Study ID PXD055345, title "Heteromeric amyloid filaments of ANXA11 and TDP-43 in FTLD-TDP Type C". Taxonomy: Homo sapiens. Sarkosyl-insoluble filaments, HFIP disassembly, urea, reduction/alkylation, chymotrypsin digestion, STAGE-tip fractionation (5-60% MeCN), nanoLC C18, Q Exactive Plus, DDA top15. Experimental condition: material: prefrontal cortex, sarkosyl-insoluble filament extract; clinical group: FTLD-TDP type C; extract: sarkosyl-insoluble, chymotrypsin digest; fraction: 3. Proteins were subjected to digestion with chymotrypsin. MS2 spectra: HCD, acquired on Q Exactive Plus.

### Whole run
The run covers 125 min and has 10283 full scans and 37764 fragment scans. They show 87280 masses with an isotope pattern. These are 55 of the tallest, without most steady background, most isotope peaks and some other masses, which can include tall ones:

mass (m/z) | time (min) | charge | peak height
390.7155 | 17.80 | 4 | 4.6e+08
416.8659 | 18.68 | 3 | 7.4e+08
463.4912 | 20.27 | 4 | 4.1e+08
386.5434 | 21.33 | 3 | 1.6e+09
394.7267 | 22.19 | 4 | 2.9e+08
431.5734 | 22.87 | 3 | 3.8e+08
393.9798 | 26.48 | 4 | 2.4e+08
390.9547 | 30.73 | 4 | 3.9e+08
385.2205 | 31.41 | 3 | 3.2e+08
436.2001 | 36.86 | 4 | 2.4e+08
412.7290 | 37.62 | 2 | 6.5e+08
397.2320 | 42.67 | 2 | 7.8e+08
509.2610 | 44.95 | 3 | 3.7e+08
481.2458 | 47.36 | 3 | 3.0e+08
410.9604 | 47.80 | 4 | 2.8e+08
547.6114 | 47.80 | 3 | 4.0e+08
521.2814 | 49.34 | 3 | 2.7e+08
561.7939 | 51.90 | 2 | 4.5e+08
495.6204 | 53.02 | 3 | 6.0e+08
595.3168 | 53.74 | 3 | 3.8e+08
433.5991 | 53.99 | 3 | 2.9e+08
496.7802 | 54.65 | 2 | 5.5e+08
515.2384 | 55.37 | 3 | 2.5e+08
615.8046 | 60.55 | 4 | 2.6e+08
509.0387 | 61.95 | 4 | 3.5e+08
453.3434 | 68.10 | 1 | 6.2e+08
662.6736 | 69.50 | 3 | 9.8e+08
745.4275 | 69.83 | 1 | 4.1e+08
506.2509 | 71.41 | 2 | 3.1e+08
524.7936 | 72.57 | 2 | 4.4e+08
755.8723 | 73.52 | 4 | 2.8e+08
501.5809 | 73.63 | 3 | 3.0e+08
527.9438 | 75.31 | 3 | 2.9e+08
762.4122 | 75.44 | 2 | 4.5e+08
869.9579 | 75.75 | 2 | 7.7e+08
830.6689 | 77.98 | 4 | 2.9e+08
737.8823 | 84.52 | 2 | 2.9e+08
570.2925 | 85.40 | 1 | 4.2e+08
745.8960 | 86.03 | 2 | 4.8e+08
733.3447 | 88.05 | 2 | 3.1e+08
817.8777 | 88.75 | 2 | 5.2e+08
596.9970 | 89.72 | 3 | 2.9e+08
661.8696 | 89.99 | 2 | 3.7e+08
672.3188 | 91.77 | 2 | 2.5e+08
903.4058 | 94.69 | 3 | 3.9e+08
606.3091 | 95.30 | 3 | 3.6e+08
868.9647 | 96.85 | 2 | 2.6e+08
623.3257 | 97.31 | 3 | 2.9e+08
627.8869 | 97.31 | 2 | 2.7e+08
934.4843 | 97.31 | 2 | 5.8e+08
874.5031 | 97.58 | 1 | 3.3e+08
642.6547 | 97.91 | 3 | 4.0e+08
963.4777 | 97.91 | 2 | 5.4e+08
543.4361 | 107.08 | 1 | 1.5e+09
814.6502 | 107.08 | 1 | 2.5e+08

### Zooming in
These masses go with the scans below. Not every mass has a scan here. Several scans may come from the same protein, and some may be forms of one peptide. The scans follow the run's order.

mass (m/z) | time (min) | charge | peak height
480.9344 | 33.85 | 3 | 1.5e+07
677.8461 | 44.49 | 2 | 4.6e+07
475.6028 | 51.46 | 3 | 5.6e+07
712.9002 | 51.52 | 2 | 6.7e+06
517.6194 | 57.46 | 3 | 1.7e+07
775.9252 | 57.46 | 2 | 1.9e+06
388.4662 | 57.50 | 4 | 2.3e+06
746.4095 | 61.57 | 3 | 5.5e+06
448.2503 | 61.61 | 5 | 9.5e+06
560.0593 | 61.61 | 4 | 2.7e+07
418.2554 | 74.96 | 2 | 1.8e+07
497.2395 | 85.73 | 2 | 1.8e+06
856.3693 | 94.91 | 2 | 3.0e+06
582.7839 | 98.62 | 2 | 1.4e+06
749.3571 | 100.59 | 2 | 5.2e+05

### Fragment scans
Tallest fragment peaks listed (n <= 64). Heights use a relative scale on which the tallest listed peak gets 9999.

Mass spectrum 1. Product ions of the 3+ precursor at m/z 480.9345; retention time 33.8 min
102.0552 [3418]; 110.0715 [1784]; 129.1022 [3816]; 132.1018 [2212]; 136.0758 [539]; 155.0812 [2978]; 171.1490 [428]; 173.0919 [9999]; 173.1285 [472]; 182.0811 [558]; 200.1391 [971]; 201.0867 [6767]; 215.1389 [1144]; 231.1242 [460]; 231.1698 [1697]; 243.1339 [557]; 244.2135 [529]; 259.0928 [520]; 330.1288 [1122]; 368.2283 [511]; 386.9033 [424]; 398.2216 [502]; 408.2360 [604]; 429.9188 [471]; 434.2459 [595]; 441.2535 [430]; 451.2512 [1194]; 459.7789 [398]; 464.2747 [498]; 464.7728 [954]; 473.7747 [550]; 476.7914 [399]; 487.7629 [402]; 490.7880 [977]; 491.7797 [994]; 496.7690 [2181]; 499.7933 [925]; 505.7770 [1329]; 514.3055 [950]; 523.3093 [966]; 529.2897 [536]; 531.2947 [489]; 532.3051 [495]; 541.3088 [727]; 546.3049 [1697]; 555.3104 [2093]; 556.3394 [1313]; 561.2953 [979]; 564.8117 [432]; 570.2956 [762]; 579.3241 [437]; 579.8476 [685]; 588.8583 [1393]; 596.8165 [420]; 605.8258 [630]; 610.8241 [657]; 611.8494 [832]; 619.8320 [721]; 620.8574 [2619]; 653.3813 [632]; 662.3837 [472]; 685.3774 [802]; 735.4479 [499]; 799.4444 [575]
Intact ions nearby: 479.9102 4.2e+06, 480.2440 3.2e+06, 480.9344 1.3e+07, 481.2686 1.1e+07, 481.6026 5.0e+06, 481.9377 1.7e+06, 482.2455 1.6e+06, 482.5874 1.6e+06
Best match: AEELAKHGM[+15.9949]KVVL
How sure: near certain, 99%
Not ruled out: n/a
Protein: Very-long-chain 3-oxoacyl-CoA reductase (HSD17B12, Q53GQ0)
Assignments: imm. E (102.0552), imm. H (110.0715), y1+ (132.1018), a2+ (173.0919), int. AK (200.1391), b2+ (201.0867), int. EL-CO (215.1389), y2+ (231.1698), int. EL (243.1339), int. EE (259.0928), b3+ (330.1288), y8++ (464.2747), y9++ (499.7933), y10++ (556.3394), y11-CH4SO++ (588.8583), y11-H2O++ (611.8494), y11++ (620.8574), y12-CH4SO++ (653.3813), y6+ (662.3837), y12++ (685.3774), y7-CH4SO+ (735.4479), y7+ (799.4444)

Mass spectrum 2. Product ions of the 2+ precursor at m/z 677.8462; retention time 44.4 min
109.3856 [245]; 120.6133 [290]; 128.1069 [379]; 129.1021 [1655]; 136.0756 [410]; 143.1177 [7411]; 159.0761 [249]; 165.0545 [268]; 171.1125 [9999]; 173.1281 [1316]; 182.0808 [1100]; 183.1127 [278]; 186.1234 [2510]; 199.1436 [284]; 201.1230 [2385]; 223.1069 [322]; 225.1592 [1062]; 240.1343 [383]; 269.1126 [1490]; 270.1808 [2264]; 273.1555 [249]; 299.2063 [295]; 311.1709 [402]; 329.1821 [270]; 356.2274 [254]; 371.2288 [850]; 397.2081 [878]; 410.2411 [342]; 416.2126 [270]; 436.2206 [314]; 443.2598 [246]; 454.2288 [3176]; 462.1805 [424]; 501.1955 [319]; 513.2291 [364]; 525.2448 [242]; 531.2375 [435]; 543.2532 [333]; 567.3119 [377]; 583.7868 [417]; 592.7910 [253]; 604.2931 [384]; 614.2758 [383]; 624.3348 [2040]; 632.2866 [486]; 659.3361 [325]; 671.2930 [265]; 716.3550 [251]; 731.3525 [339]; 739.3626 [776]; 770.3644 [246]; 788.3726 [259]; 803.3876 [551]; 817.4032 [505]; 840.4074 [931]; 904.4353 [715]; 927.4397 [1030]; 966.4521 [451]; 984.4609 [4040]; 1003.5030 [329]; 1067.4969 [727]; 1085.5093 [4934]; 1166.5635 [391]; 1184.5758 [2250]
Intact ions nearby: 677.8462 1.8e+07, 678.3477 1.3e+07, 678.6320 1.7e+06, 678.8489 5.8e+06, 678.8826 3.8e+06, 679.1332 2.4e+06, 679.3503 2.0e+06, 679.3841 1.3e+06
Best match: AVVTGSTDGIGKSY
How sure: near certain, 99%
Not ruled out: n/a
Protein: Very-long-chain 3-oxoacyl-CoA reductase (HSD17B12, Q53GQ0)
Assignments: imm. Y (136.0756), a2+ (143.1177), int. TG (159.0761), b2+ (171.1125), int. VT-CO (173.1281), y1+ (182.0808), int. VT-H2O (183.1127), int. GK (186.1234), int. VV (199.1436), int. VT (201.1230), y2+ (269.1126), b3+ (270.1808), int. GKS (273.1555), int. IGK (299.2063), int. GIGK (356.2274), b4+ (371.2288), y3+ (397.2081), b5-H2O+ (410.2411), y4-H2O+ (436.2206), y4+ (454.2288), y11++ (543.2532), y5+ (567.3119), y12-H2O++ (583.7868), y12++ (592.7910), y6+ (624.3348), b8+ (731.3525), y7+ (739.3626), b9-H2O+ (770.3644), b9+ (788.3726), y8+ (840.4074), y9+ (927.4397), y10-H2O+ (966.4521), y10+ (984.4609), y11-H2O+ (1067.4969), y11+ (1085.5093), y12-H2O+ (1166.5635), y12+ (1184.5758)

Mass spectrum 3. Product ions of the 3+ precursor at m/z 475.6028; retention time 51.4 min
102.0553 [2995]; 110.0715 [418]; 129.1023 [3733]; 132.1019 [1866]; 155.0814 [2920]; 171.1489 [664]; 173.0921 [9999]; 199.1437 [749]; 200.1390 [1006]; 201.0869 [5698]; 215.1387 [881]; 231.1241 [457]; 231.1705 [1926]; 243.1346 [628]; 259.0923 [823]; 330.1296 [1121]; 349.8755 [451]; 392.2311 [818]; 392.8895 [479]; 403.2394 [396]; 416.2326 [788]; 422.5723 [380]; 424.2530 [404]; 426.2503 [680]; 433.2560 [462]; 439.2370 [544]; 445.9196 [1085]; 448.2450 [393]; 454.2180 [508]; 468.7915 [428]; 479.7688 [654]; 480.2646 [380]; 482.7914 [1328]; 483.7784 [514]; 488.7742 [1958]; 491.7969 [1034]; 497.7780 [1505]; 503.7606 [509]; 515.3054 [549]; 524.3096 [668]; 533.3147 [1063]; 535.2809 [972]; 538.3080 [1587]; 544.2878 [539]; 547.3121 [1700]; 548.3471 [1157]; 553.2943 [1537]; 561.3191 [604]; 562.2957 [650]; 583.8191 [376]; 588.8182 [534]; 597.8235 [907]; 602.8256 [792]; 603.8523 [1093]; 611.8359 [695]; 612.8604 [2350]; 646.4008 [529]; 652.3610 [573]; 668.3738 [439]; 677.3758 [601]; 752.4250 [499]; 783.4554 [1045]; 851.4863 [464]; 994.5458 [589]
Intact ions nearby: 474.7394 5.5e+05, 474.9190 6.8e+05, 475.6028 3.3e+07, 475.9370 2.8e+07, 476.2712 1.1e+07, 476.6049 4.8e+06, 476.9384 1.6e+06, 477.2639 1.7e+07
Compared with scan 1, this peptide measures about 16.00 Da lighter. Recurring here: that scan's b2+, b3+, y1+ and y2+. Moved by the same mass, divided by the ion's charge: that scan's y6+ to 646.4008, y7+ to 783.4554, y9++ to 491.7969, y11++ to 612.8604, y12++ to 677.3758.
Best match: AEELAKHGMKVVL
How sure: near certain, 99%
Not ruled out: n/a
Protein: Very-long-chain 3-oxoacyl-CoA reductase (HSD17B12, Q53GQ0)
Assignments: imm. E (102.0553), imm. H (110.0715), y1+ (132.1019), int. VV-CO (171.1489), a2+ (173.0921), int. VV (199.1437), int. AK (200.1390), b2+ (201.0869), int. EL-CO (215.1387), y2+ (231.1705), int. EL (243.1346), int. EE (259.0923), b3+ (330.1296), y7++ (392.2311), int. GMKV (416.2326), y9++ (491.7969), b11-H2O++ (588.8182), b11++ (597.8235), y11-H2O++ (603.8523), y11++ (612.8604), y6+ (646.4008), y12-H2O++ (668.3738), y12++ (677.3758), y7+ (783.4554)

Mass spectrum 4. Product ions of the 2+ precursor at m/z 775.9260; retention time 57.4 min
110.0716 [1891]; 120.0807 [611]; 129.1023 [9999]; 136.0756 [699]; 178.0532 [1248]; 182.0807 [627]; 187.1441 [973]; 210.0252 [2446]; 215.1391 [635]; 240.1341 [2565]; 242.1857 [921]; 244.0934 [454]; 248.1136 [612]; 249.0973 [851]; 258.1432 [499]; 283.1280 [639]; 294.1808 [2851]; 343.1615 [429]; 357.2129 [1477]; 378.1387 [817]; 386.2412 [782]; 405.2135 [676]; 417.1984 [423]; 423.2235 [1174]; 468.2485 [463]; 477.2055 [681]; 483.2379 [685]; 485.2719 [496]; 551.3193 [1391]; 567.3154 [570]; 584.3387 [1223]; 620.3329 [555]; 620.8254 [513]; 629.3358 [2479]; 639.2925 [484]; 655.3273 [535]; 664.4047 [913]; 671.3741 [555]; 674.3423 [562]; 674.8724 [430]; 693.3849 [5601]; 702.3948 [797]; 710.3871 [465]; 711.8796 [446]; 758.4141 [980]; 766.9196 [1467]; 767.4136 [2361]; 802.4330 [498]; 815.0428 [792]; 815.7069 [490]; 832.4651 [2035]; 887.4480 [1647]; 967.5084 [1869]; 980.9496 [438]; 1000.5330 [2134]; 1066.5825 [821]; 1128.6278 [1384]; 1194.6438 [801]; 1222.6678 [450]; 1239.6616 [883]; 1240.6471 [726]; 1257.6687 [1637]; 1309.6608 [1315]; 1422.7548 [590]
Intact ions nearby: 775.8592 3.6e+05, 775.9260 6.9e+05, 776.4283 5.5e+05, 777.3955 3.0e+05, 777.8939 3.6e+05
Best match: KLDQVSSEIKEKF
How sure: near certain, 99%
Not ruled out: n/a
Protein: Very-long-chain 3-oxoacyl-CoA reductase (HSD17B12, Q53GQ0)
Assignments: imm. F (120.0807), int. KE-H2O (240.1341), b2+ (242.1857), int. DQ (244.0934), int. KE (258.1432), y2+ (294.1808), int. DQV (343.1615), b3+ (357.2129), int. KEK (386.2412), y3-H2O+ (405.2135), int. SSEI (417.1984), y3+ (423.2235), b4-NH3+ (468.2485), b4+ (485.2719), y4+ (551.3193), b5-NH3+ (567.3154), b5+ (584.3387), b11-H2O++ (620.3329), b11-NH3++ (620.8254), b11++ (629.3358), y11++ (655.3273), y5+ (664.4047), b6+ (671.3741), b12++ (693.3849), y12++ (711.8796), b7+ (758.4141), precursor-H2O++ (766.9196), precursor-NH3++ (767.4136), b8+ (887.4480), y8+ (967.5084), b9+ (1000.5330), y9+ (1066.5825), b10+ (1128.6278), y10+ (1194.6438), b11-H2O+ (1239.6616), b11-NH3+ (1240.6471), b11+ (1257.6687), y11+ (1309.6608), y12+ (1422.7548)

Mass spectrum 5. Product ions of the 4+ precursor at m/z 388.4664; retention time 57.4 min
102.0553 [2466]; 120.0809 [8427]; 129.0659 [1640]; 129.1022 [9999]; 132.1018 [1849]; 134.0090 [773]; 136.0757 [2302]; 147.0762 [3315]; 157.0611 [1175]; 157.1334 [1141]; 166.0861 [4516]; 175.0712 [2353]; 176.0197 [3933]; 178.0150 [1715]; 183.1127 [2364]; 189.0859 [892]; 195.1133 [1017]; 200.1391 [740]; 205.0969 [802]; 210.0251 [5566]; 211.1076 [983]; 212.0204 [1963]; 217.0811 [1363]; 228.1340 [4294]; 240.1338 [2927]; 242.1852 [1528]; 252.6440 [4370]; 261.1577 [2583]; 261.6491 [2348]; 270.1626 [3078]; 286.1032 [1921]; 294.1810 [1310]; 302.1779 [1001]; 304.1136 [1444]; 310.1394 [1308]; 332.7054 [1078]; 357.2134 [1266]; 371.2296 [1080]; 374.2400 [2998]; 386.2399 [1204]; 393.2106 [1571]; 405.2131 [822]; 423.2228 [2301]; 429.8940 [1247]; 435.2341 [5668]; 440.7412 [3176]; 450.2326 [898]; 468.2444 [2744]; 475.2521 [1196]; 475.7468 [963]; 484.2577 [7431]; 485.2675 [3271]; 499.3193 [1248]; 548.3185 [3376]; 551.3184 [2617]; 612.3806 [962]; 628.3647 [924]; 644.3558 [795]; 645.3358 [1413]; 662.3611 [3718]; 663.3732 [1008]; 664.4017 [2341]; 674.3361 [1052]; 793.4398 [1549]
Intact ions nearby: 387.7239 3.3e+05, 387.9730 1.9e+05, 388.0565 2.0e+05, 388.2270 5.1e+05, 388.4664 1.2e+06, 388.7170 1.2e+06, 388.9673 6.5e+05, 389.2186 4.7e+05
Same neutral mass as scan 4, at another charge and at about the same time. The peaks in common include that scan's b2+, b3+, b4+, y2+, y3+, y4+ and y5+.
Best match: KLDQVSSEIKEKF
How sure: near certain, 99%
Not ruled out: n/a
Protein: Very-long-chain 3-oxoacyl-CoA reductase (HSD17B12, Q53GQ0)
Assignments: imm. E (102.0553), imm. F (120.0809), y1+ (166.0861), b2+ (242.1852), int. SSE-H2O (286.1032), y2+ (294.1810), int. SSE (304.1136), y5++ (332.7054), b3+ (357.2134), int. EIK (371.2296), int. KEK (386.2399), y3-H2O+ (405.2131), y3+ (423.2228), y7++ (440.7412), b4-NH3+ (468.2444), y8-H2O++ (475.2521), y8-NH3++ (475.7468), y8++ (484.2577), b4+ (485.2675), int. IKEK (499.3193), y4+ (551.3184), y5+ (664.4017), y6+ (793.4398)

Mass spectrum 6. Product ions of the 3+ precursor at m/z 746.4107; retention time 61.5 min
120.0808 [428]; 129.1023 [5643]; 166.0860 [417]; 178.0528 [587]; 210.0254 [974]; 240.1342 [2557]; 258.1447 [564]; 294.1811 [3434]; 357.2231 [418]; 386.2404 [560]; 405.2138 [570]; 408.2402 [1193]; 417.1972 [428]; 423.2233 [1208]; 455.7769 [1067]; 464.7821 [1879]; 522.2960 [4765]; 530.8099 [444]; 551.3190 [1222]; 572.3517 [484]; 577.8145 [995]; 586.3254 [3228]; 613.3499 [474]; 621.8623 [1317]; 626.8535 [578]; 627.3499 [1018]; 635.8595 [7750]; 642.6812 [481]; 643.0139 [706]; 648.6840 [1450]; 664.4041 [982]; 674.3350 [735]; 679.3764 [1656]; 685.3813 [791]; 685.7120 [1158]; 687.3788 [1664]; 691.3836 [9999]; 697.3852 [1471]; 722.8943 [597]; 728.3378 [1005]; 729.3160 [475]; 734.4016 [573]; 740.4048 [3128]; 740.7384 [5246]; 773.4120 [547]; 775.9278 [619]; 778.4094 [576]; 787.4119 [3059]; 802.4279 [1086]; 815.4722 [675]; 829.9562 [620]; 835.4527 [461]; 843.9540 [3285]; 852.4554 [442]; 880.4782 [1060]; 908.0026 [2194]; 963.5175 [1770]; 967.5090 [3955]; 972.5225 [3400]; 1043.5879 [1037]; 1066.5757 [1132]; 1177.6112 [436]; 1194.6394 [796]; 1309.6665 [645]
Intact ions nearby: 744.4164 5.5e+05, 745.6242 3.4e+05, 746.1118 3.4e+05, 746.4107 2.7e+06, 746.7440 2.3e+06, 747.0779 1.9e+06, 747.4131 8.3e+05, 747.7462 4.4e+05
Relative to scan 4, the neutral mass is about 686.37 Da heavier. The peaks in common include that scan's y2+, y3+, y4+, y5+, y8+, y9+, y10+ and y11+. Moved by the same mass, divided by the ion's charge: scan 4's b3+ to 1043.5879 (b9+ here), b11++ to 972.5225 (b17++ here).
Best match: ISRSKDKLDQVSSEIKEKF
How sure: near certain, 99%
Not ruled out: n/a
Protein: Very-long-chain 3-oxoacyl-CoA reductase (HSD17B12, Q53GQ0)
Assignments: imm. F (120.0808), y1+ (166.0860), int. KE-H2O (240.1342), int. KE (258.1447), y2+ (294.1811), b3+ (357.2231), int. KEK (386.2404), y3-H2O+ (405.2138), b7++ (408.2402), int. SSEI (417.1972), y3+ (423.2233), b8-H2O++ (455.7769), b8++ (464.7821), b9++ (522.2960), y4+ (551.3190), b5+ (572.3517), b10-NH3++ (577.8145), b10++ (586.3254), b11-H2O++ (626.8535), b11-NH3++ (627.3499), b11++ (635.8595), y5+ (664.4041), b12++ (679.3764), b6+ (687.3788), b13++ (722.8943), precursor-H2O+++ (740.4048), precursor-NH3+++ (740.7384), y13++ (775.9278), b14-H2O++ (778.4094), b14++ (787.4119), b7+ (815.4722), b15++ (843.9540), y7+ (880.4782), b16++ (908.0026), b17-H2O++ (963.5175), y8+ (967.5090), b17++ (972.5225), b9+ (1043.5879), y9+ (1066.5757), y10-NH3+ (1177.6112), y10+ (1194.6394), y11+ (1309.6665)

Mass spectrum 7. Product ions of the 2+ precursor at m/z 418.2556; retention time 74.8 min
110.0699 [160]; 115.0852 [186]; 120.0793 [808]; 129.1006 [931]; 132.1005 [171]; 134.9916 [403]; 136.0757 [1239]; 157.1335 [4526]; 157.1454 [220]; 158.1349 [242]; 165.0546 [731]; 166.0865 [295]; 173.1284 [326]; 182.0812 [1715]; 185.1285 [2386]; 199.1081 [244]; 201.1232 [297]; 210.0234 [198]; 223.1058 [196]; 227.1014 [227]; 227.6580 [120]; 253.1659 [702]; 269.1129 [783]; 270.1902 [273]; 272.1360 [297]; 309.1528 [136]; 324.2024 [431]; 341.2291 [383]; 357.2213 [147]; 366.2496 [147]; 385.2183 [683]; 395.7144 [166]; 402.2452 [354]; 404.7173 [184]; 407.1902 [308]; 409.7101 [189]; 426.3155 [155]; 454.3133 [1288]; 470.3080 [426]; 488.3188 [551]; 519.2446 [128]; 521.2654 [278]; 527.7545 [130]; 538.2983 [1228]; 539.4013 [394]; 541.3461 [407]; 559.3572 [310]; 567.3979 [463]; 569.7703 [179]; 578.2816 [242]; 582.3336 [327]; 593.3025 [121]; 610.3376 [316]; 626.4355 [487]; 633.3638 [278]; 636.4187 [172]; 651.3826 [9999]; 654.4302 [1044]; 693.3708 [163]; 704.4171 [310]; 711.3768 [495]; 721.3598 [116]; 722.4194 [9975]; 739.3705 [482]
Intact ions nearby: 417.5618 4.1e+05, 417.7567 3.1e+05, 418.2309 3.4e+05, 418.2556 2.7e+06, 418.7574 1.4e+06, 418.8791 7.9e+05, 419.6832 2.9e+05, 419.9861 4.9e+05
Best match: LALRISY
How sure: near certain, 98%
Not ruled out: n/a
Protein: Very-long-chain 3-oxoacyl-CoA reductase (HSD17B12, Q53GQ0)
Assignments: imm. Y (136.0757), a2+ (157.1335), a2+ isotope (158.1349), int. IS-CO (173.1284), y1+ (182.0812), b2+ (185.1285), int. IS (201.1232), b4++ (227.6580), y2+ (269.1129), int. LR (270.1902), int. ALR (341.2291), int. RIS (357.2213), a4+ (426.3155), b4+ (454.3133), int. LRIS (470.3080), y4+ (538.2983), a5+ (539.4013), b5+ (567.3979), a6+ (626.4355), b6-H2O+ (636.4187), y5+ (651.3826), b6+ (654.4302), y6+ (722.4194)

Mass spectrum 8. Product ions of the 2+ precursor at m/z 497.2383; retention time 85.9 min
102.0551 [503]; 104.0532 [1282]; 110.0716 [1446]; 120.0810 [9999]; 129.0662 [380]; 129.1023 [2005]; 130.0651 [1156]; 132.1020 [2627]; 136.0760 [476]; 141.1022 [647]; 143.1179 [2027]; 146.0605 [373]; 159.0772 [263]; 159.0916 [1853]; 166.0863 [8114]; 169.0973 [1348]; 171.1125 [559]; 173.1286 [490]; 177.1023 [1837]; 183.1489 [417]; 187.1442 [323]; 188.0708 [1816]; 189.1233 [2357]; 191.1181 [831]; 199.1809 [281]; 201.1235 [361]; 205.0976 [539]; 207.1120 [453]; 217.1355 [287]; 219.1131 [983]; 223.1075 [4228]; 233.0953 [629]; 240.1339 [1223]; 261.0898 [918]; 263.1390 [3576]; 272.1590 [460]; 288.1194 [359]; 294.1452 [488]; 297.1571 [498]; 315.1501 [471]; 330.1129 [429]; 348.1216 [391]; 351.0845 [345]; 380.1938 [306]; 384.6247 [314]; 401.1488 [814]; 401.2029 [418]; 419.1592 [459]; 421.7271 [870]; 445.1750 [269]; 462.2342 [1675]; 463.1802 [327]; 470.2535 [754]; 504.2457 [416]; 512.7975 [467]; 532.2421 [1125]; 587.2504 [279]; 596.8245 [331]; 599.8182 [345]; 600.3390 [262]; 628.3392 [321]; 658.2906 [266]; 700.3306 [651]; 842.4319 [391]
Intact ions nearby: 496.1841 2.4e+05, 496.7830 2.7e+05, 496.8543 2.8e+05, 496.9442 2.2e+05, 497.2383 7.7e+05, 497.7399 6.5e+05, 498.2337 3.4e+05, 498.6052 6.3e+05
Best match: MESALPAAGF
How sure: near certain, 99%
Not ruled out: n/a
Protein: Very-long-chain 3-oxoacyl-CoA reductase (HSD17B12, Q53GQ0)
Assignments: imm. E (102.0551), imm. M (104.0532), imm. F (120.0810), int. AG (129.0662), int. PA-CO (141.1022), int. SA (159.0772), y1+ (166.0863), int. PA (169.0973), y2-H2O+ (205.0976), y2+ (223.1075), a2+ (233.0953), int. PAA (240.1339), b2+ (261.0898), int. SAL (272.1590), int. ESA (288.1194), y3+ (294.1452), int. PAAG (297.1571), b3-H2O+ (330.1129), b3+ (348.1216), b4-H2O+ (401.1488), int. ESAL (401.2029), b4+ (419.1592), y5+ (462.2342), a5+ (504.2457), b5+ (532.2421), b7+ (700.3306)

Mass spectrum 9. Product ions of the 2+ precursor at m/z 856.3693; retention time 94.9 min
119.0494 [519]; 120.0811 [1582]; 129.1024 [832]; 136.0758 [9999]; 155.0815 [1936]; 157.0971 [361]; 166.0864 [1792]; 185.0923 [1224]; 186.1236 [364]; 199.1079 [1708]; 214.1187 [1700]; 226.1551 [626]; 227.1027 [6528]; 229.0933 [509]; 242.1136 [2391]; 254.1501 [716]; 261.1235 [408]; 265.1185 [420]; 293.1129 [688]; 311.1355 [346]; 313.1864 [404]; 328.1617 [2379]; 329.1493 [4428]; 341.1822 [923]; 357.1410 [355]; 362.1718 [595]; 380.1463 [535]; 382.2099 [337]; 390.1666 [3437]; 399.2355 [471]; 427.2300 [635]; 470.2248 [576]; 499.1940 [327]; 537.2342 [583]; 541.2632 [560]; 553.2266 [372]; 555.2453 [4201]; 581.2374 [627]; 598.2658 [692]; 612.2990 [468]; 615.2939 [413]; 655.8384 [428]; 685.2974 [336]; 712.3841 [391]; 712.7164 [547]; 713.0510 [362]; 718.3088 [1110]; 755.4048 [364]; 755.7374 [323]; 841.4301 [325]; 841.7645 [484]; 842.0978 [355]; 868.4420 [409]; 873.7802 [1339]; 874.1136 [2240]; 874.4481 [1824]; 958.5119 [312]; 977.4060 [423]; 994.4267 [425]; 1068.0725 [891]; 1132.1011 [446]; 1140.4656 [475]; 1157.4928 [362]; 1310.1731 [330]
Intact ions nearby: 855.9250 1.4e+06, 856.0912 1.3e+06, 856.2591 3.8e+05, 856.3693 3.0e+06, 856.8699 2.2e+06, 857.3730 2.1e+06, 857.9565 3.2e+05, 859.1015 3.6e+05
Best match: VNNVGMSYEYPEYF
How sure: near certain, 99%
Not ruled out: n/a
Protein: Very-long-chain 3-oxoacyl-CoA reductase (HSD17B12, Q53GQ0)
Assignments: imm. F (120.0811), int. VG-CO (129.1024), imm. Y (136.0758), int. VG (157.0971), y1+ (166.0864), a2+ (186.1236), int. PE-CO (199.1079), b2+ (214.1187), int. PE (227.1027), int. NN (229.0933), int. YP (261.1235), int. YE-CO (265.1185), int. YE (293.1129), b3-NH3+ (311.1355), b3+ (328.1617), y2+ (329.1493), int. SYE (380.1463), int. EYP (390.1666), a4+ (399.2355), b4+ (427.2300), y4-H2O+ (537.2342), int. YEYP (553.2266), y4+ (555.2453), b6-NH3+ (598.2658), b6+ (615.2939), b7-NH3+ (685.2974), y5+ (718.3088), b9-NH3+ (977.4060), b9+ (994.4267), b10-NH3+ (1140.4656), b10+ (1157.4928)

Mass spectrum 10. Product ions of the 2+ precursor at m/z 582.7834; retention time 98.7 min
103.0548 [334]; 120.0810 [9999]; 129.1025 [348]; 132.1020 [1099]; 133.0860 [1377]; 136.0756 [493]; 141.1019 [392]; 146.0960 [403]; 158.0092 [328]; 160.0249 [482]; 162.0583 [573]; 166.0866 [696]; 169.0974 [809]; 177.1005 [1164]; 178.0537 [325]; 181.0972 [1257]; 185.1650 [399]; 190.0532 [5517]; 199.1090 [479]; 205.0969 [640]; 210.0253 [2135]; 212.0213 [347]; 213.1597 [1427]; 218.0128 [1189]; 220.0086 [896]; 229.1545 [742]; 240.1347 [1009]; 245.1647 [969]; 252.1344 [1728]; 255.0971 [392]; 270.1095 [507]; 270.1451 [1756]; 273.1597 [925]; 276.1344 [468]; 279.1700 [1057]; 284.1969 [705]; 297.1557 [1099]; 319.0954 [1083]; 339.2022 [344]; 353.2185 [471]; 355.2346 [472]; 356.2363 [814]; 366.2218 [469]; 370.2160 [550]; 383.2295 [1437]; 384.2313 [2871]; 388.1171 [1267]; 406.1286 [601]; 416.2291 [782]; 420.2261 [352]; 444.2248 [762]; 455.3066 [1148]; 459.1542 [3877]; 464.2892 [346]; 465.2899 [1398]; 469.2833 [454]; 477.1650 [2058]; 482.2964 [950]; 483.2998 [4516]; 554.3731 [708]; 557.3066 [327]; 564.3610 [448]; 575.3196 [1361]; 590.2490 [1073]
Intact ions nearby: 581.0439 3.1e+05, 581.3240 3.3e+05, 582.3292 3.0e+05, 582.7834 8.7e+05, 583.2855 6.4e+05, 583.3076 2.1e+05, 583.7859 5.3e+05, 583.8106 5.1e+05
Best match: [+42.0106]-M[+15.9949]ESALPAAGFL
How sure: near certain, 99%
Not ruled out: n/a
Protein: Very-long-chain 3-oxoacyl-CoA reductase (HSD17B12, Q53GQ0)
Assignments: imm. F (120.0810), y1+ (132.1020), a1+ (162.0583), b1+ (190.0532), int. PAA (240.1347), b2-CH4SO+ (255.0971), int. AGF (276.1344), y2+ (279.1700), int. PAAG (297.1557), b2+ (319.0954), int. ALPA (353.2185), b3-H2O+ (388.1171), b3+ (406.1286), int. PAAGF (444.2248), b4-H2O+ (459.1542), b4+ (477.1650), y6+ (575.3196), b5+ (590.2490)

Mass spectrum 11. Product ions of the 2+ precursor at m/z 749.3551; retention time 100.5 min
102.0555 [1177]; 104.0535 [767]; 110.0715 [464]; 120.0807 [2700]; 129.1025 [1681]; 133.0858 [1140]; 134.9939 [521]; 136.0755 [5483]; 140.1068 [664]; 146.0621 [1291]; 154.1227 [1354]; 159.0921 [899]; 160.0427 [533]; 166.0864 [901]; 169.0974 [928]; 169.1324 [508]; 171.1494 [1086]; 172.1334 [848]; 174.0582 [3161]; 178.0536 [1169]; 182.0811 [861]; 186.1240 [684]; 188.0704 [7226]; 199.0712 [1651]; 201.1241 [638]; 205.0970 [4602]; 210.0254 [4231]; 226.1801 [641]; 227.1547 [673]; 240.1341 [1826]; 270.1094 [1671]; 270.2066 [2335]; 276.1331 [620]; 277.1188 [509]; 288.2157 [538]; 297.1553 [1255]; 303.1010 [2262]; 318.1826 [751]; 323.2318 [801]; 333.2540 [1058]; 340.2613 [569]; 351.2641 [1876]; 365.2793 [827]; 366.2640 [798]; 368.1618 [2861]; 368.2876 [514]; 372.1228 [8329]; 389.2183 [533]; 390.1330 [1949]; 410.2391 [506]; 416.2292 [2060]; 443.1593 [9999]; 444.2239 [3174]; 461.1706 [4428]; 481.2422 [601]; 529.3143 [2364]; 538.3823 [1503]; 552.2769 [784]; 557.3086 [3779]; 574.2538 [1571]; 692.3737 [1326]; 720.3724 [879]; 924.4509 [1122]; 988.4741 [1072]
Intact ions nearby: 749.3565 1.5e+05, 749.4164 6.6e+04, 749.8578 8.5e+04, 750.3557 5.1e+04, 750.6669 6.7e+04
Best match: [+42.0106]-MESALPAAGFLYW
How sure: near certain, 99%
Not ruled out: n/a
Protein: Very-long-chain 3-oxoacyl-CoA reductase (HSD17B12, Q53GQ0)
Assignments: imm. E (102.0555), imm. M (104.0535), imm. F (120.0807), imm. Y (136.0755), a1+ (146.0621), imm. W (159.0921), int. PA (169.0974), b1+ (174.0582), y1+ (205.0970), int. PAA (240.1341), int. AGF (276.1331), int. PAAG (297.1553), b2+ (303.1010), int. GFL (318.1826), y2+ (368.1618), b3-H2O+ (372.1228), int. AGFL (389.2183), b3+ (390.1330), b4-H2O+ (443.1593), int. PAAGF (444.2239), b4+ (461.1706), y3+ (481.2422), int. PAAGFL (557.3086), b5+ (574.2538)

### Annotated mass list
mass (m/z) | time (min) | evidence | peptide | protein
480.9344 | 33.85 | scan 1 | AEELAKHGM[+15.9949]KVVL | HSD17B12
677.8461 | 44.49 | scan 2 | AVVTGSTDGIGKSY | HSD17B12
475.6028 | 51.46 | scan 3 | AEELAKHGMKVVL | HSD17B12
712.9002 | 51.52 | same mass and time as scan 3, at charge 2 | AEELAKHGMKVVL | HSD17B12
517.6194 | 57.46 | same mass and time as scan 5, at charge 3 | KLDQVSSEIKEKF | HSD17B12
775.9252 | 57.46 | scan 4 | KLDQVSSEIKEKF | HSD17B12
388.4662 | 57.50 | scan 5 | KLDQVSSEIKEKF | HSD17B12
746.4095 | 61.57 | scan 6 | ISRSKDKLDQVSSEIKEKF | HSD17B12
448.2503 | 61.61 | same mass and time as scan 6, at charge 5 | ISRSKDKLDQVSSEIKEKF | HSD17B12
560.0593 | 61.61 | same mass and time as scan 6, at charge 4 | ISRSKDKLDQVSSEIKEKF | HSD17B12
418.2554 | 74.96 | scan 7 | LALRISY | HSD17B12
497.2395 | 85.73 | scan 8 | MESALPAAGF | HSD17B12
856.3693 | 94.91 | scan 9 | VNNVGMSYEYPEYF | HSD17B12
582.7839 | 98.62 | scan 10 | [+42.0106]-M[+15.9949]ESALPAAGFL | HSD17B12
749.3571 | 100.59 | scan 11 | [+42.0106]-MESALPAAGFLYW | HSD17B12

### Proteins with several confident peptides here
- Scans 1, 2, 3, 4, 5, 6, 7, 8, 9, 10 and 11: 9 peptides of Very-long-chain 3-oxoacyl-CoA reductase (HSD17B12, Q53GQ0). These scans cover residues 1-13, 22-28, 53-98 and 131-144 of its 312 residues.